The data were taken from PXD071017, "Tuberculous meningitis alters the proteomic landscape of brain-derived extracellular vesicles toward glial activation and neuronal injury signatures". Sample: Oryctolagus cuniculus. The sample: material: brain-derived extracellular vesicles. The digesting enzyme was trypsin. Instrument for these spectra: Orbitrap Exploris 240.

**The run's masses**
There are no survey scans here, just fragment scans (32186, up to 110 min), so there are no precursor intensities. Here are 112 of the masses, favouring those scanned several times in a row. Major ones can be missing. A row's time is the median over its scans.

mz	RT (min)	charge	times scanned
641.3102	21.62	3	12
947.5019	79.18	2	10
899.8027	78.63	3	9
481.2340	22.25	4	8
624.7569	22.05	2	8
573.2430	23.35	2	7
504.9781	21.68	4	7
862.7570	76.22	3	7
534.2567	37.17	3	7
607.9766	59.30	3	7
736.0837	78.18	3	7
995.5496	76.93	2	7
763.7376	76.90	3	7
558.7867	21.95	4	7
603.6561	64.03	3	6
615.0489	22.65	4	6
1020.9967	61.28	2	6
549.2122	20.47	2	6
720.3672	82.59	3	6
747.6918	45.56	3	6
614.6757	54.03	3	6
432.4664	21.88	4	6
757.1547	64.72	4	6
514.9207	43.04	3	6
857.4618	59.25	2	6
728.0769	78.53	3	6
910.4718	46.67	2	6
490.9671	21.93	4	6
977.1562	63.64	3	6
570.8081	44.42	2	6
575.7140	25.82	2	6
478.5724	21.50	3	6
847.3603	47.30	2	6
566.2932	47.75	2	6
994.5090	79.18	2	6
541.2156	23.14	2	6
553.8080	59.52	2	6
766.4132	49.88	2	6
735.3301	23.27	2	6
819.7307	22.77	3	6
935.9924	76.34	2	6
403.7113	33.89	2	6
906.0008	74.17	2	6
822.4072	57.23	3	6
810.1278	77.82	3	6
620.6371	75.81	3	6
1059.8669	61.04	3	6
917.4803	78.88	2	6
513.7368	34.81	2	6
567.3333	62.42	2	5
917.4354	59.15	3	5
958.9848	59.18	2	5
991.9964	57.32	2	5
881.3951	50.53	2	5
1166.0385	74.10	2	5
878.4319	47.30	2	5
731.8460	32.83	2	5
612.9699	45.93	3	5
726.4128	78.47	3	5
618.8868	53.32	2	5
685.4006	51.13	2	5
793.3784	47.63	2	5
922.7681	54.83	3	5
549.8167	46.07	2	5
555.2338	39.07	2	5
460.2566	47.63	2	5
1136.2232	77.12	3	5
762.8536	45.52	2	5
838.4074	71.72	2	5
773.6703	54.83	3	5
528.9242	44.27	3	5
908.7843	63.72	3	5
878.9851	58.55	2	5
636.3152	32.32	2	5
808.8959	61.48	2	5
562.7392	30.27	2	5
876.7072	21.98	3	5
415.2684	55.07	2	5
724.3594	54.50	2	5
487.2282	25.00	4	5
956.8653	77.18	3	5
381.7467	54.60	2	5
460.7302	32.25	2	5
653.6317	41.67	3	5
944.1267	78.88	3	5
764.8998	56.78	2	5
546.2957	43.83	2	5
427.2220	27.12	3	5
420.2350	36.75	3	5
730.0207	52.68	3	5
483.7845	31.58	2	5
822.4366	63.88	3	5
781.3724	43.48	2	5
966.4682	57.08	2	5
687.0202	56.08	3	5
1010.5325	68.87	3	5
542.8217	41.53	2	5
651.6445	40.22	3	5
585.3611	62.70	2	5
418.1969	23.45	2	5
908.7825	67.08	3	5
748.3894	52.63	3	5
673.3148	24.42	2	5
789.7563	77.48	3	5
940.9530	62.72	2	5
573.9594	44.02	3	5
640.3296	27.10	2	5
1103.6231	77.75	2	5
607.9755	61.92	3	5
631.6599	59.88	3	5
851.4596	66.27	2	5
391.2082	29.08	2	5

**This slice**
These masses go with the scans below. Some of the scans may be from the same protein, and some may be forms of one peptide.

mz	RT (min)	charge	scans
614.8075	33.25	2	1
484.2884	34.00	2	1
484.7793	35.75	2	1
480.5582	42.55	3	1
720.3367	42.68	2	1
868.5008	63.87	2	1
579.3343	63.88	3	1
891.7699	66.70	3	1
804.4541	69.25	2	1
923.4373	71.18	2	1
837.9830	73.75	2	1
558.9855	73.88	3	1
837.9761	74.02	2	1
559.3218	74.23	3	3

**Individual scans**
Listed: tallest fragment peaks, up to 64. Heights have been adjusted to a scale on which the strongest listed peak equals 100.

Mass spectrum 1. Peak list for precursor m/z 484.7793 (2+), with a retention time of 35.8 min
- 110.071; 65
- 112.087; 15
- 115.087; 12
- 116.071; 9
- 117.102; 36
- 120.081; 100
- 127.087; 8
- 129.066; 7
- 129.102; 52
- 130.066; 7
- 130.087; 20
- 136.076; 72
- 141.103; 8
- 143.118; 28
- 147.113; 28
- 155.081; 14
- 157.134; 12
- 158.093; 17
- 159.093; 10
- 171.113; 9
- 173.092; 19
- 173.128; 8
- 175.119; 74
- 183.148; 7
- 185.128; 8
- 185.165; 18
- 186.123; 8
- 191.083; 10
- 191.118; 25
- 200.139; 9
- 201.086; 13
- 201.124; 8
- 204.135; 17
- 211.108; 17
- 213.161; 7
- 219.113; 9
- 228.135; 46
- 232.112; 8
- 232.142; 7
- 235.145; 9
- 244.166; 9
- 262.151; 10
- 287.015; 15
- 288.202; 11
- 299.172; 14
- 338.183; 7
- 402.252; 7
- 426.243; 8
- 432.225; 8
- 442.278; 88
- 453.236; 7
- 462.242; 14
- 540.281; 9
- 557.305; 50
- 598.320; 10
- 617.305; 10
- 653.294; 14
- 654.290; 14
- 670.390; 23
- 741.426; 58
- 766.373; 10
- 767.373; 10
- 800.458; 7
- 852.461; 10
Interpretation: VQALN[+0.9840]GPLR
Estimated confidence: 0.99
Source protein: Tenascin (TNC, G1TW43)
Peak annotations: 175.119 y(1), 288.202 y(2), 442.278 y(4), 557.305 y(5), 670.390 y(6), 741.426 y(7), 228.135 b(2), 299.172 b(3), 158.093 y(1)-NH3, 540.281 y(5)-NH3, 852.461 y(8)-NH3, 211.108 b(2)-NH3, 200.139 a(2), 112.087 immonium R-NH3

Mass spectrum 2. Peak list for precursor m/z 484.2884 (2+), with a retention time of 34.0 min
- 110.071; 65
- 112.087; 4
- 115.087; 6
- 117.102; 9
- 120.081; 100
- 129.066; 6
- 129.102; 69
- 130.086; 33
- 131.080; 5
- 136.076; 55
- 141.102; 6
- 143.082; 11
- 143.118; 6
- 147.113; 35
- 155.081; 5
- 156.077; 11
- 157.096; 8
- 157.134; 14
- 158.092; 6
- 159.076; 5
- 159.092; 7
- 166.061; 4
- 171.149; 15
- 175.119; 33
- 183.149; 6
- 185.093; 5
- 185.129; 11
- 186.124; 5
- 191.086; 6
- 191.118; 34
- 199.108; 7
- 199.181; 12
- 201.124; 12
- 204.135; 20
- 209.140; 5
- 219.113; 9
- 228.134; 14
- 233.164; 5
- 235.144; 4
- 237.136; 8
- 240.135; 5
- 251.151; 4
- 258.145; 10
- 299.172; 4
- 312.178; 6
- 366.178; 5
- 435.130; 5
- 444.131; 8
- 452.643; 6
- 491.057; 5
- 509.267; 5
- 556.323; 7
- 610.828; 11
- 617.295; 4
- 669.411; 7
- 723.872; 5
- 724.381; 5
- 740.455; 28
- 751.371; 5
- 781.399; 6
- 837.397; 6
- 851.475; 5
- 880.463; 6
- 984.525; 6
Against scan 1, the neutral mass is about 0.98 Da lighter. Shared peaks include that scan's b(2), b(3) and y(1). Moved by the same mass: scan 1's y(5) to 556.323, y(6) to 669.411, y(7) to 740.455.
Interpretation: VQALNGPLR
Estimated confidence: 0.90
Source protein: Tenascin (TNC, G1TW43)
Peak annotations: 175.119 y(1), 556.323 y(5), 669.411 y(6), 740.455 y(7), 228.134 b(2), 299.172 b(3), 158.092 y(1)-NH3, 851.475 y(8)-NH3, 509.267 b(5)-NH3, 112.087 immonium R-NH3

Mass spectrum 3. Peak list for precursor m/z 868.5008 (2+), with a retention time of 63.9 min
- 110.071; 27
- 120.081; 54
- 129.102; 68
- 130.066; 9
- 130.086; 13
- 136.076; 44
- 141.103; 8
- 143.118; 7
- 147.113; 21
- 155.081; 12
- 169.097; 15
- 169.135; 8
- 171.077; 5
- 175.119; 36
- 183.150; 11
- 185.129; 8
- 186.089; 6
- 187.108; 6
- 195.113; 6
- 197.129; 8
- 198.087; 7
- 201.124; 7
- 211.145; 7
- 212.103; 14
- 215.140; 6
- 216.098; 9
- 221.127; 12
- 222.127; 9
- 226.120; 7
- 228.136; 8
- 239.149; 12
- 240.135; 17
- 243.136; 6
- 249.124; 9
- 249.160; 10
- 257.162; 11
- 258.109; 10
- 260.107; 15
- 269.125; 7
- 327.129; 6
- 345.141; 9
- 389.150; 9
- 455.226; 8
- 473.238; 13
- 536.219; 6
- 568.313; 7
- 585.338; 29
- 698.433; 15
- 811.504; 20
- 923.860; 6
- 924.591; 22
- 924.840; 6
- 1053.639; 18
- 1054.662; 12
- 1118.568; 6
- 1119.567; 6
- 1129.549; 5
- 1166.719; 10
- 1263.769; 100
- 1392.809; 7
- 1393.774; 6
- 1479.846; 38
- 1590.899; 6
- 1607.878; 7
Interpretation: KQSEPLEIILPALER
Estimated confidence: 0.99
Source protein: Tenascin (TNC, G1TW43)
Peak annotations: 175.119 y(1), 585.338 y(5), 811.504 y(7), 924.591 y(8), 1053.639 y(9), 1166.719 y(10), 1263.769 y(11), 1392.809 y(12), 1479.846 y(13), 257.162 b(2), 473.238 b(4), 568.313 y(5)-NH3, 239.149 b(2)-H2O, 240.135 b(2)-NH3, 455.226 b(4)-H2O, 141.103 int. PA-CO, 169.097 int. PA, 183.150 int. PL-CO, 185.129 int. AL, 198.087 int. QS-H2O, 211.145 int. PL, 215.140 int. LE-CO, 216.098 int. QS, 243.136 int. LE, 327.129 int. QSE-H2O, 345.141 int. QSE

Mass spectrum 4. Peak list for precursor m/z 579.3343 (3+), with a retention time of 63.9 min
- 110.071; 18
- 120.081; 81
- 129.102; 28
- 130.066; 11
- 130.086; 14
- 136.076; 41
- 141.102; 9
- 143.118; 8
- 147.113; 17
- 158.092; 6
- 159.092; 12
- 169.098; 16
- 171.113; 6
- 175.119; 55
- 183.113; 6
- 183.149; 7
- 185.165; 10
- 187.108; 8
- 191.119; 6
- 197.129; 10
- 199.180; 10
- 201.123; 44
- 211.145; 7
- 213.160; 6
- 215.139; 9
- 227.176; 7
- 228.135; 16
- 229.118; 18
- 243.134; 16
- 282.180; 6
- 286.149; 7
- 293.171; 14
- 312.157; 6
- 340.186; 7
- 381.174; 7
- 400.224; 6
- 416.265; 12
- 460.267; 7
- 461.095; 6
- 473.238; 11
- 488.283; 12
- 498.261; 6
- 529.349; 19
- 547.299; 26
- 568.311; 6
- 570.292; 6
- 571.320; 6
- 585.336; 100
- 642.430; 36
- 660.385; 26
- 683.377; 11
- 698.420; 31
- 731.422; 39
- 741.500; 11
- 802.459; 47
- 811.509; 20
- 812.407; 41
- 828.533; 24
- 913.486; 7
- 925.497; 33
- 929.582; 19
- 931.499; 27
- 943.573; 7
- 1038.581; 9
Same neutral mass as scan 3, in a different charge state and at about the same time. The peaks in common include scan 3's b(4), y(1), y(5) and y(7).
Interpretation: KQSEPLEIILPALER
Estimated confidence: 0.99
Source protein: Tenascin (TNC, G1TW43)
Peak annotations: 175.119 y(1), 488.283 y(4), 585.336 y(5), 293.171 y(5)++, 698.420 y(6), 811.509 y(7), 473.238 b(4), 570.292 b(5), 683.377 b(6), 812.407 b(7), 925.497 b(8), 1038.581 b(9), 660.385 b(12)++, 158.092 y(1)-NH3, 286.149 y(2)-H2O, 400.224 y(3)-NH3, 568.311 y(5)-NH3, 731.422 y(13)-H2O++, 120.081 b(2)-H2O++, 141.102 int. PA-CO, 169.098 int. PA, 183.149 int. PL-CO, 199.180 int. II-CO, 211.145 int. PL, 215.139 int. LE-CO, 227.176 int. II, 243.134 int. LE, 282.180 int. LPA, 340.186 int. EPL
Probable second peptide in the scan: GGLEAALSWVR/2 at m/z 579.82, with 228.135 b(3), 460.267 y(3), 547.299 y(4), 802.459 y(7), 931.499 y(8)

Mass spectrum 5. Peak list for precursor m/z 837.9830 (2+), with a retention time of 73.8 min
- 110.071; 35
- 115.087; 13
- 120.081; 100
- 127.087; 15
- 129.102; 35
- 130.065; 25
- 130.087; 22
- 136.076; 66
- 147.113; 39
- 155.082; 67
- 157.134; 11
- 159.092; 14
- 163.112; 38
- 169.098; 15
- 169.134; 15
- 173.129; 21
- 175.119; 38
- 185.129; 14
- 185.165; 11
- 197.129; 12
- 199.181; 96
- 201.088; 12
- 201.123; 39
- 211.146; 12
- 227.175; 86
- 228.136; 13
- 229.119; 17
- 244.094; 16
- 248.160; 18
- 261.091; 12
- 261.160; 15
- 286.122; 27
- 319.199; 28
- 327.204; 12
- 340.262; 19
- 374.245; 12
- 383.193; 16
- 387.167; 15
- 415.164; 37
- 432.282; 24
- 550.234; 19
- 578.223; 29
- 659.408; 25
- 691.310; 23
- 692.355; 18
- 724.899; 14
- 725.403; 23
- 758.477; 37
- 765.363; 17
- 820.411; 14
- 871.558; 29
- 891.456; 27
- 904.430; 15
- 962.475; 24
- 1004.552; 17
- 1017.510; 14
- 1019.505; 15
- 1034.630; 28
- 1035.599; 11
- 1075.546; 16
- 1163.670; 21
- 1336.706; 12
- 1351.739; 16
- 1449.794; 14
Interpretation: LIPGMEYIVNIIATK
Estimated confidence: 0.99
Source protein: Tenascin (TNC, G1TW43)
Peak annotations: 147.113 y(1), 248.160 y(2), 319.199 y(3), 432.282 y(4), 659.408 y(6), 758.477 y(7), 871.558 y(8), 1034.630 y(9), 1163.670 y(10), 1351.739 y(12), 724.899 y(13)++, 227.175 b(2), 129.102 y(1)-H2O, 130.087 y(1)-NH3, 199.181 a(2), 286.122 int. PGM, 327.204 int. IVN, 415.164 int. PGME, 691.310 int. PGMEYI, 136.076 immonium Y, 725.403 y(13)++ 13C

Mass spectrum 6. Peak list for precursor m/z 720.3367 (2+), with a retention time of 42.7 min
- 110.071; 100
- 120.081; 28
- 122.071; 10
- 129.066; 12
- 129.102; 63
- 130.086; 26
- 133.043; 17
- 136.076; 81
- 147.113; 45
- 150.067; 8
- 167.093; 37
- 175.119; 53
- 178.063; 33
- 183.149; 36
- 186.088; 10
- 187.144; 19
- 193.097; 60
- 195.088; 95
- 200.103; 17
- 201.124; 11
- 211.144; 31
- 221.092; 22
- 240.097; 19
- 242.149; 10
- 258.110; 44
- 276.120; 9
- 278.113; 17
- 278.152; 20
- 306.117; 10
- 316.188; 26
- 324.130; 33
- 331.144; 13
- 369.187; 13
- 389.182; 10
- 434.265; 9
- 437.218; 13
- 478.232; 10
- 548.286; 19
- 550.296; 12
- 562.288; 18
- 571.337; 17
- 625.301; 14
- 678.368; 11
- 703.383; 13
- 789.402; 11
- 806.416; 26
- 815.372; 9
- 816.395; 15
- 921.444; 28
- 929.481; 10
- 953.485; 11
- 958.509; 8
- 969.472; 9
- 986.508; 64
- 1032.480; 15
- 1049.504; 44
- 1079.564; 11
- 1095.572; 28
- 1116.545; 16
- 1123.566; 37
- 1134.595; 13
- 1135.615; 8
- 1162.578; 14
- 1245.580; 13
Interpretation: GHEYSIQFAEMK
Estimated confidence: 0.99
Source protein: Tenascin (TNC, G1TW43)
Peak annotations: 147.113 y(1), 278.152 y(2), 478.232 y(4), 625.301 y(5), 953.485 y(8), 1116.545 y(9), 1245.580 y(10), 195.088 b(2), 324.130 b(3), 815.372 b(7), 129.102 y(1)-H2O, 130.086 y(1)-NH3, 389.182 y(3)-H2O, 306.117 b(3)-H2O, 167.093 a(2), 110.071 immonium H, 120.081 immonium F, 136.076 immonium Y

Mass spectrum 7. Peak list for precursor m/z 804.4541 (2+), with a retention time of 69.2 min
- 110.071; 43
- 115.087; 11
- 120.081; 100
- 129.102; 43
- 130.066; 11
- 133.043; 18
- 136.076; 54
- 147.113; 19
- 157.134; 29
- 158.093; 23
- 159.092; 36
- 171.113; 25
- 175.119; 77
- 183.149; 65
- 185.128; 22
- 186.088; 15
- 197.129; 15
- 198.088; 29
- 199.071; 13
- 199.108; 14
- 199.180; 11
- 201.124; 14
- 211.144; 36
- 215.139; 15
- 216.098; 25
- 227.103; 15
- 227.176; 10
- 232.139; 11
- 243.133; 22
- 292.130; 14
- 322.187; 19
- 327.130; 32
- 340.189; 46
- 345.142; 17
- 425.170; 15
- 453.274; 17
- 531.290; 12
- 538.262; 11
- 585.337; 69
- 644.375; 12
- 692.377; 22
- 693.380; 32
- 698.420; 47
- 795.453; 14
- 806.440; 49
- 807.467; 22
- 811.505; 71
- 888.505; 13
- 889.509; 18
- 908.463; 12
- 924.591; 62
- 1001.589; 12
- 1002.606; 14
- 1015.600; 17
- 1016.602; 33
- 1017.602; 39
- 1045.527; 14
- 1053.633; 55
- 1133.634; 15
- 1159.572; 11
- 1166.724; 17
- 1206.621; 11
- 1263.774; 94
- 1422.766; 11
Against scan 4, this peptide measures about 128.09 Da lighter. The peaks in common include scan 4's y(1), y(5), y(6) and y(7). Moved by the same mass: that scan's b(4) to 345.142 (b(3) here).
Interpretation: QSEPLEIILPALER
Estimated confidence: 0.99
Source protein: Tenascin (TNC, G1TW43)
Peak annotations: 175.119 y(1), 585.337 y(5), 698.420 y(6), 811.505 y(7), 924.591 y(8), 1053.633 y(9), 1166.724 y(10), 1263.774 y(11), 216.098 b(2), 345.142 b(3), 158.093 y(1)-NH3, 198.088 b(2)-H2O, 199.071 b(2)-NH3, 327.130 b(3)-H2O, 425.170 b(4)-NH3, 795.453 prec-H2O++, 340.189 int. EPL, 453.274 int. PLEI

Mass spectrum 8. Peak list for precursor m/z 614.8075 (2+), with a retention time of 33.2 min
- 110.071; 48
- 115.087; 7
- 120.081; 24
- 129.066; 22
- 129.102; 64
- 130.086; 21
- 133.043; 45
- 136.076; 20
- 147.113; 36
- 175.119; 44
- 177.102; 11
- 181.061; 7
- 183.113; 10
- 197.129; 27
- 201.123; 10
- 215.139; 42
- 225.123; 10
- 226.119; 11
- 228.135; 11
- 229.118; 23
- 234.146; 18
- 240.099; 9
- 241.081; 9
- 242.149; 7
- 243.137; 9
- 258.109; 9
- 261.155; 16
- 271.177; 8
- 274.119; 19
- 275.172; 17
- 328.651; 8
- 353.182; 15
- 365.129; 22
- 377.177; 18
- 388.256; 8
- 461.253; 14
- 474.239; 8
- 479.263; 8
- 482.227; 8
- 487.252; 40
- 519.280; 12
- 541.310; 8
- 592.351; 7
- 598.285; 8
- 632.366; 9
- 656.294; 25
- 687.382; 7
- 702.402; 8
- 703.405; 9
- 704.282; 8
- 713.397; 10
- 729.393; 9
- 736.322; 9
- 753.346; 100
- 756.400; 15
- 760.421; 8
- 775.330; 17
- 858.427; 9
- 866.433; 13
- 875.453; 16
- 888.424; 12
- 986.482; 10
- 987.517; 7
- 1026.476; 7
Interpretation: ELQELEPENK
Estimated confidence: 0.85
Peak annotations: 147.113 y(1), 261.155 y(2), 487.252 y(4), 858.427 y(7), 986.482 y(8), 243.137 b(2), 129.102 y(1)-H2O, 130.086 y(1)-NH3, 598.285 y(5)-H2O, 225.123 b(2)-H2O, 353.182 b(3)-H2O, 482.227 b(4)-H2O, 215.139 a(2)
Probable second peptide in the scan: GFC[+57.0215]LPPHC[+57.0215]SR/2 at m/z 615.78, with 175.119 y(1), 365.129 b(3), 656.294 y(5), 753.346 y(6), 866.433 y(7)

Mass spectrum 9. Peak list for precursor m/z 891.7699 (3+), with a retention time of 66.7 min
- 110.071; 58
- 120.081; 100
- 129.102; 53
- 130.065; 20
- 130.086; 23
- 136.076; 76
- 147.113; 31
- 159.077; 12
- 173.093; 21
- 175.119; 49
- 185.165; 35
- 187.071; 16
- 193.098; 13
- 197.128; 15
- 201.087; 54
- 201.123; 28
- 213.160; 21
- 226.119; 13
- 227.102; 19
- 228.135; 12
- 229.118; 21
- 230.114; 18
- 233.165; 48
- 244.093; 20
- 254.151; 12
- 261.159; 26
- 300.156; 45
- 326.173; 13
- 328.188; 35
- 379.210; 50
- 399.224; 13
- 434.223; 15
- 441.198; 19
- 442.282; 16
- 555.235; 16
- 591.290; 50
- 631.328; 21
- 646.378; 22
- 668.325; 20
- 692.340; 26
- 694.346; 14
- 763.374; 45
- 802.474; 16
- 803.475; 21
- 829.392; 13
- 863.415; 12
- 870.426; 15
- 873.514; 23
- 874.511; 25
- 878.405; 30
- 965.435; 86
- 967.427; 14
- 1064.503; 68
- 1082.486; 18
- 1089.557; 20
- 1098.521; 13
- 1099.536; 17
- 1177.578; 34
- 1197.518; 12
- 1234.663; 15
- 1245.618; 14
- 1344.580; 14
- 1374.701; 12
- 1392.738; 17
Interpretation: AEVVTEAEPEVDNLLVSDATPDGFR
Estimated confidence: 0.99
Source protein: Tenascin (TNC, G1TW43)
Peak annotations: 175.119 y(1), 379.210 y(3), 591.290 y(5), 692.340 y(6), 763.374 y(7), 878.405 y(8), 965.435 y(9), 1064.503 y(10), 1177.578 y(11), 201.087 b(2), 300.156 b(3), 399.224 b(4), 829.392 b(8), 694.346 y(13)-NH3++, 173.093 a(2), 159.077 int. DA-CO, 185.165 int. LV-CO, 187.071 int. DA, 201.123 int. VT, 213.160 int. LV, 227.102 int. EP, 228.135 int. NL, 229.118 int. EV, 326.173 int. PEV, 328.188 int. EVV, 441.198 int. PEVD, 668.325 int. PEVDNL, 120.081 immonium F

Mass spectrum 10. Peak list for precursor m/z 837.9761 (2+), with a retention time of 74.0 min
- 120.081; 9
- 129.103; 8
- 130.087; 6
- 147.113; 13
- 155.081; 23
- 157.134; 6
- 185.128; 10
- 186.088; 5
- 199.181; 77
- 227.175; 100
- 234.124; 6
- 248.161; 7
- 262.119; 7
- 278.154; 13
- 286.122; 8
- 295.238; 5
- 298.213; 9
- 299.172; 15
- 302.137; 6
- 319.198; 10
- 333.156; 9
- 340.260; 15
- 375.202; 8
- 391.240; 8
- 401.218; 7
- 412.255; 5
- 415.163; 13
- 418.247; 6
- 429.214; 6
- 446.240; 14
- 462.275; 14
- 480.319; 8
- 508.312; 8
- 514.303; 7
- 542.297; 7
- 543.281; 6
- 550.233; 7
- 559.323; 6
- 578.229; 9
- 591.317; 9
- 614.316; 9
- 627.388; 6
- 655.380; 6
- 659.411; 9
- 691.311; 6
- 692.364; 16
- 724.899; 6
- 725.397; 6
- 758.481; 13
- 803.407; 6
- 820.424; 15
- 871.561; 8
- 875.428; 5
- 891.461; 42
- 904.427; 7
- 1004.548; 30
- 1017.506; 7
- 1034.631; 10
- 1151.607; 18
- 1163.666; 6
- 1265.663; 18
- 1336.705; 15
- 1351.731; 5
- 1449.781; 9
Same precursor as scan 5 and at about the same time. Recurring here: scan 5's y(3), y(6), y(7), y(8), y(9), y(10), y(12) and y(13)++.
Interpretation: LIPGMEYIVNIIATK
Estimated confidence: 0.99
Source protein: Tenascin (TNC, G1TW43)
Peak annotations: 147.113 y(1), 248.161 y(2), 319.198 y(3), 659.411 y(6), 758.481 y(7), 871.561 y(8), 1034.631 y(9), 1163.666 y(10), 1351.731 y(12), 724.899 y(13)++, 227.175 b(2), 129.103 y(1)-H2O, 130.087 y(1)-NH3, 199.181 a(2), 286.122 int. PGM, 298.213 int. IIA, 412.255 int. NIIA, 415.163 int. PGME, 578.229 int. PGMEY, 691.311 int. PGMEYI, 725.397 y(13)++ 13C
Probable second peptide in the scan: ILLANFLAQTEALMK/2 at m/z 838.48, with 278.154 y(2), 340.260 b(3), 391.240 y(3), 462.275 y(4), 591.317 y(5), 692.364 y(6), 820.424 y(7), 891.461 y(8), 1004.548 y(9), 1151.607 y(10), 1265.663 y(11), 1449.781 y(13)

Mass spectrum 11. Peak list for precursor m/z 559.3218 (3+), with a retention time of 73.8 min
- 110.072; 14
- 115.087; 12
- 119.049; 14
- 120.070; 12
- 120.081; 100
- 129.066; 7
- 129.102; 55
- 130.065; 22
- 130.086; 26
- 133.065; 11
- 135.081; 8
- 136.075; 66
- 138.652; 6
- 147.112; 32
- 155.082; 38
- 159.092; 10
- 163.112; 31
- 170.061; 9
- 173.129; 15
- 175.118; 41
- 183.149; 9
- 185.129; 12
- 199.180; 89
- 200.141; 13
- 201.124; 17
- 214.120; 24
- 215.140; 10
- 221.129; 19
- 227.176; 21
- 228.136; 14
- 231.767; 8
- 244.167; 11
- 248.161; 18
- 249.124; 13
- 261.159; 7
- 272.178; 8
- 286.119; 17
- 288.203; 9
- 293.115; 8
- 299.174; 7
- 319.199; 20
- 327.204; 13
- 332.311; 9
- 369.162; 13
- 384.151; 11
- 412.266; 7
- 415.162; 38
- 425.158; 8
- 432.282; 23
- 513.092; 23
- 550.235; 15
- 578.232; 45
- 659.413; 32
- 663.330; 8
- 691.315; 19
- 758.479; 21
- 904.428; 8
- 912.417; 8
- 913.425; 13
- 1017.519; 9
Interpretation: LIPGMEYIVNIIATK isolated at M+1
Estimated confidence: 0.99
Source protein: Tenascin (TNC, G1TW43)
Peak annotations: 147.112 y(1), 248.161 y(2), 319.199 y(3), 432.282 y(4), 659.413 y(6), 758.479 y(7), 227.176 b(2), 129.102 y(1)-H2O, 130.086 y(1)-NH3, 199.180 a(2), 327.204 int. IVN, 415.162 int. PGME, 578.232 int. PGMEY, 691.315 int. PGMEYI, 136.075 immonium Y

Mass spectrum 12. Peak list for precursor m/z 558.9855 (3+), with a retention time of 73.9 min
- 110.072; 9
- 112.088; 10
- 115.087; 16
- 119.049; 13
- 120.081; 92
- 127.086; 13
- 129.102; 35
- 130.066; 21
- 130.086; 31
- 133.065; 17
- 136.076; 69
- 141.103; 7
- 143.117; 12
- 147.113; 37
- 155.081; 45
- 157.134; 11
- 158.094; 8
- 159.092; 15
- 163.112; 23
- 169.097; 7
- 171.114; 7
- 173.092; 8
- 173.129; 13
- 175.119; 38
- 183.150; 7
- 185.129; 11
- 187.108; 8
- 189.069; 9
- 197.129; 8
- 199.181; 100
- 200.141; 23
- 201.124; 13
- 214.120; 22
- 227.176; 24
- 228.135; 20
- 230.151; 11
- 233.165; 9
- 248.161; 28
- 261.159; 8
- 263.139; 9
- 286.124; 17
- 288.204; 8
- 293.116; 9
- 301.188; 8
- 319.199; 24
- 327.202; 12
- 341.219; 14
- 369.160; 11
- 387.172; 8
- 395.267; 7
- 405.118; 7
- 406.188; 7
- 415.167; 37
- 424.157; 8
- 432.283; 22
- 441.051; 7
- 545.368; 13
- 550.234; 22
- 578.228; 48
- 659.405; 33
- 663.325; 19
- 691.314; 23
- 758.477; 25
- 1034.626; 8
The same neutral mass as scan 10, in a different charge state and at about the same time. Recurring here: that scan's b(2), y(1), y(2), y(3), y(6), y(7) and y(9).
Interpretation: LIPGMEYIVNIIATK
Estimated confidence: 0.99
Source protein: Tenascin (TNC, G1TW43)
Peak annotations: 147.113 y(1), 248.161 y(2), 319.199 y(3), 432.283 y(4), 545.368 y(5), 659.405 y(6), 758.477 y(7), 1034.626 y(9), 227.176 b(2), 129.102 y(1)-H2O, 130.086 y(1)-NH3, 230.151 y(2)-H2O, 301.188 y(3)-H2O, 199.181 a(2), 286.124 int. PGM, 327.202 int. IVN, 341.219 int. NII, 415.167 int. PGME, 424.157 int. MEY, 578.228 int. PGMEY, 691.314 int. PGMEYI, 136.076 immonium Y

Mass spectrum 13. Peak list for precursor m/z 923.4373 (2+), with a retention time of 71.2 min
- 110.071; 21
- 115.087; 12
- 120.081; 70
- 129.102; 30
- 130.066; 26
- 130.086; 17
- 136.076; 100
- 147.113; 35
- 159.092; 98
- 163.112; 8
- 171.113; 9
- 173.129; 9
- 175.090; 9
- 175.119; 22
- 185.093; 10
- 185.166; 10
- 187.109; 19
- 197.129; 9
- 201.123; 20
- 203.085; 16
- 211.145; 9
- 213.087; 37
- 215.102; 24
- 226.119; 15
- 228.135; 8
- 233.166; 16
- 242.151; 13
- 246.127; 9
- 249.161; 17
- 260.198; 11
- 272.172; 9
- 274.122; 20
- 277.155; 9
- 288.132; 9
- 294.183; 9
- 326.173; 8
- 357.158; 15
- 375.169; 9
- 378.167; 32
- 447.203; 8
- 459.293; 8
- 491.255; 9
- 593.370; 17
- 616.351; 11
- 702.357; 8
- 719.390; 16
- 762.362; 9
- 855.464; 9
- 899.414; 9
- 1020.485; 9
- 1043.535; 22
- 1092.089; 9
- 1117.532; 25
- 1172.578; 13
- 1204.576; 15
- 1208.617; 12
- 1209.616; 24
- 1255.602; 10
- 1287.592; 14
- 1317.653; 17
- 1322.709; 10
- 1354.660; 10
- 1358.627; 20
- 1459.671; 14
Interpretation: LSWTADEGMFDSFVLK
Estimated confidence: 0.99
Source protein: Tenascin (TNC, G1TW43)
Peak annotations: 147.113 y(1), 260.198 y(2), 593.370 y(5), 855.464 y(7), 1043.535 y(9), 1172.578 y(10), 1287.592 y(11), 1358.627 y(12), 1459.671 y(13), 201.123 b(2), 129.102 y(1)-H2O, 130.086 y(1)-NH3, 173.129 a(2), 357.158 int. SWT-H2O, 375.169 int. SWT, 120.081 immonium F, 159.092 immonium W

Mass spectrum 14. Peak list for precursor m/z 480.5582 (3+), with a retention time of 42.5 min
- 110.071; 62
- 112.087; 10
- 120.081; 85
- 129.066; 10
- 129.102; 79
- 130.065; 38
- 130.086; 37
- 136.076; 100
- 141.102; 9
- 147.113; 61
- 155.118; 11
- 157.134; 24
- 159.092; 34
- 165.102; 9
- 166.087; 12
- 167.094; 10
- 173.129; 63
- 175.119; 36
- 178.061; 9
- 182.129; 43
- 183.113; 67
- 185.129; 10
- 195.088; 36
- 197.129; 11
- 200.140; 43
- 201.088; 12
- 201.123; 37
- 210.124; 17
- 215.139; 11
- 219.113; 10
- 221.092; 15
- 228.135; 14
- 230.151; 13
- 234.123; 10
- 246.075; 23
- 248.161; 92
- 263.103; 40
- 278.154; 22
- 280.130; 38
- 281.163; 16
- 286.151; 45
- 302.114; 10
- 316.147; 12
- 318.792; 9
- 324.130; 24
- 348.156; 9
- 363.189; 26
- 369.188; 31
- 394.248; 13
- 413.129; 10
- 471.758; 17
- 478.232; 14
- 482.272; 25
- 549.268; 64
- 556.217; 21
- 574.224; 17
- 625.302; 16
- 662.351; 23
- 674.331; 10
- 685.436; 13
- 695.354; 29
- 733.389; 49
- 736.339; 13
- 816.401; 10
Same neutral mass as scan 6, at another charge and at about the same time. The peaks in common include scan 6's b(2), b(3), y(1), y(2), y(4) and y(5).
Interpretation: GHEYSIQFAEMK
Estimated confidence: 0.99
Source protein: Tenascin (TNC, G1TW43)
Peak annotations: 147.113 y(1), 278.154 y(2), 478.232 y(4), 625.302 y(5), 195.088 b(2), 324.130 b(3), 574.224 b(5), 129.102 y(1)-H2O, 130.086 y(1)-NH3, 736.339 y(6)-NH3, 556.217 b(5)-H2O, 167.094 a(2), 348.156 int. FAE, 110.071 immonium H, 120.081 immonium F, 136.076 immonium Y
Probable second peptide in the scan: QVALWDTK/2 at m/z 480.76, with 228.135 b(2), 248.161 y(2), 363.189 y(3), 549.268 y(4), 662.351 y(5), 733.389 y(6)

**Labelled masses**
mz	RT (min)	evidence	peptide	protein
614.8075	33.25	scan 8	ELQELEPENK	-
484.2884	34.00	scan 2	VQALNGPLR	TNC
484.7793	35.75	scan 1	VQALN[+0.9840]GPLR	TNC
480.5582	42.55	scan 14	GHEYSIQFAEMK	TNC
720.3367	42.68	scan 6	GHEYSIQFAEMK	TNC
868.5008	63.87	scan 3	KQSEPLEIILPALER	TNC
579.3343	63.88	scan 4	KQSEPLEIILPALER	TNC
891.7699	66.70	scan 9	AEVVTEAEPEVDNLLVSDATPDGFR	TNC
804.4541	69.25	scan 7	QSEPLEIILPALER	TNC
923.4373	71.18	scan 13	LSWTADEGMFDSFVLK	TNC
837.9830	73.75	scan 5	LIPGMEYIVNIIATK	TNC
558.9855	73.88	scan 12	LIPGMEYIVNIIATK	TNC
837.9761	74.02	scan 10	LIPGMEYIVNIIATK	TNC
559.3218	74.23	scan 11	LIPGMEYIVNIIATK isolated at M+1	TNC

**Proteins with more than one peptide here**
- Scans 1, 2, 3, 4, 5, 6, 7, 9, 10, 11, 12, 13 and 14: 7 peptides of Tenascin (TNC, G1TW43). These scans cover residues 1796-1836, 1842-1856, 1952-1966, 2138-2146 and 2357-2368 of its 2384 residues.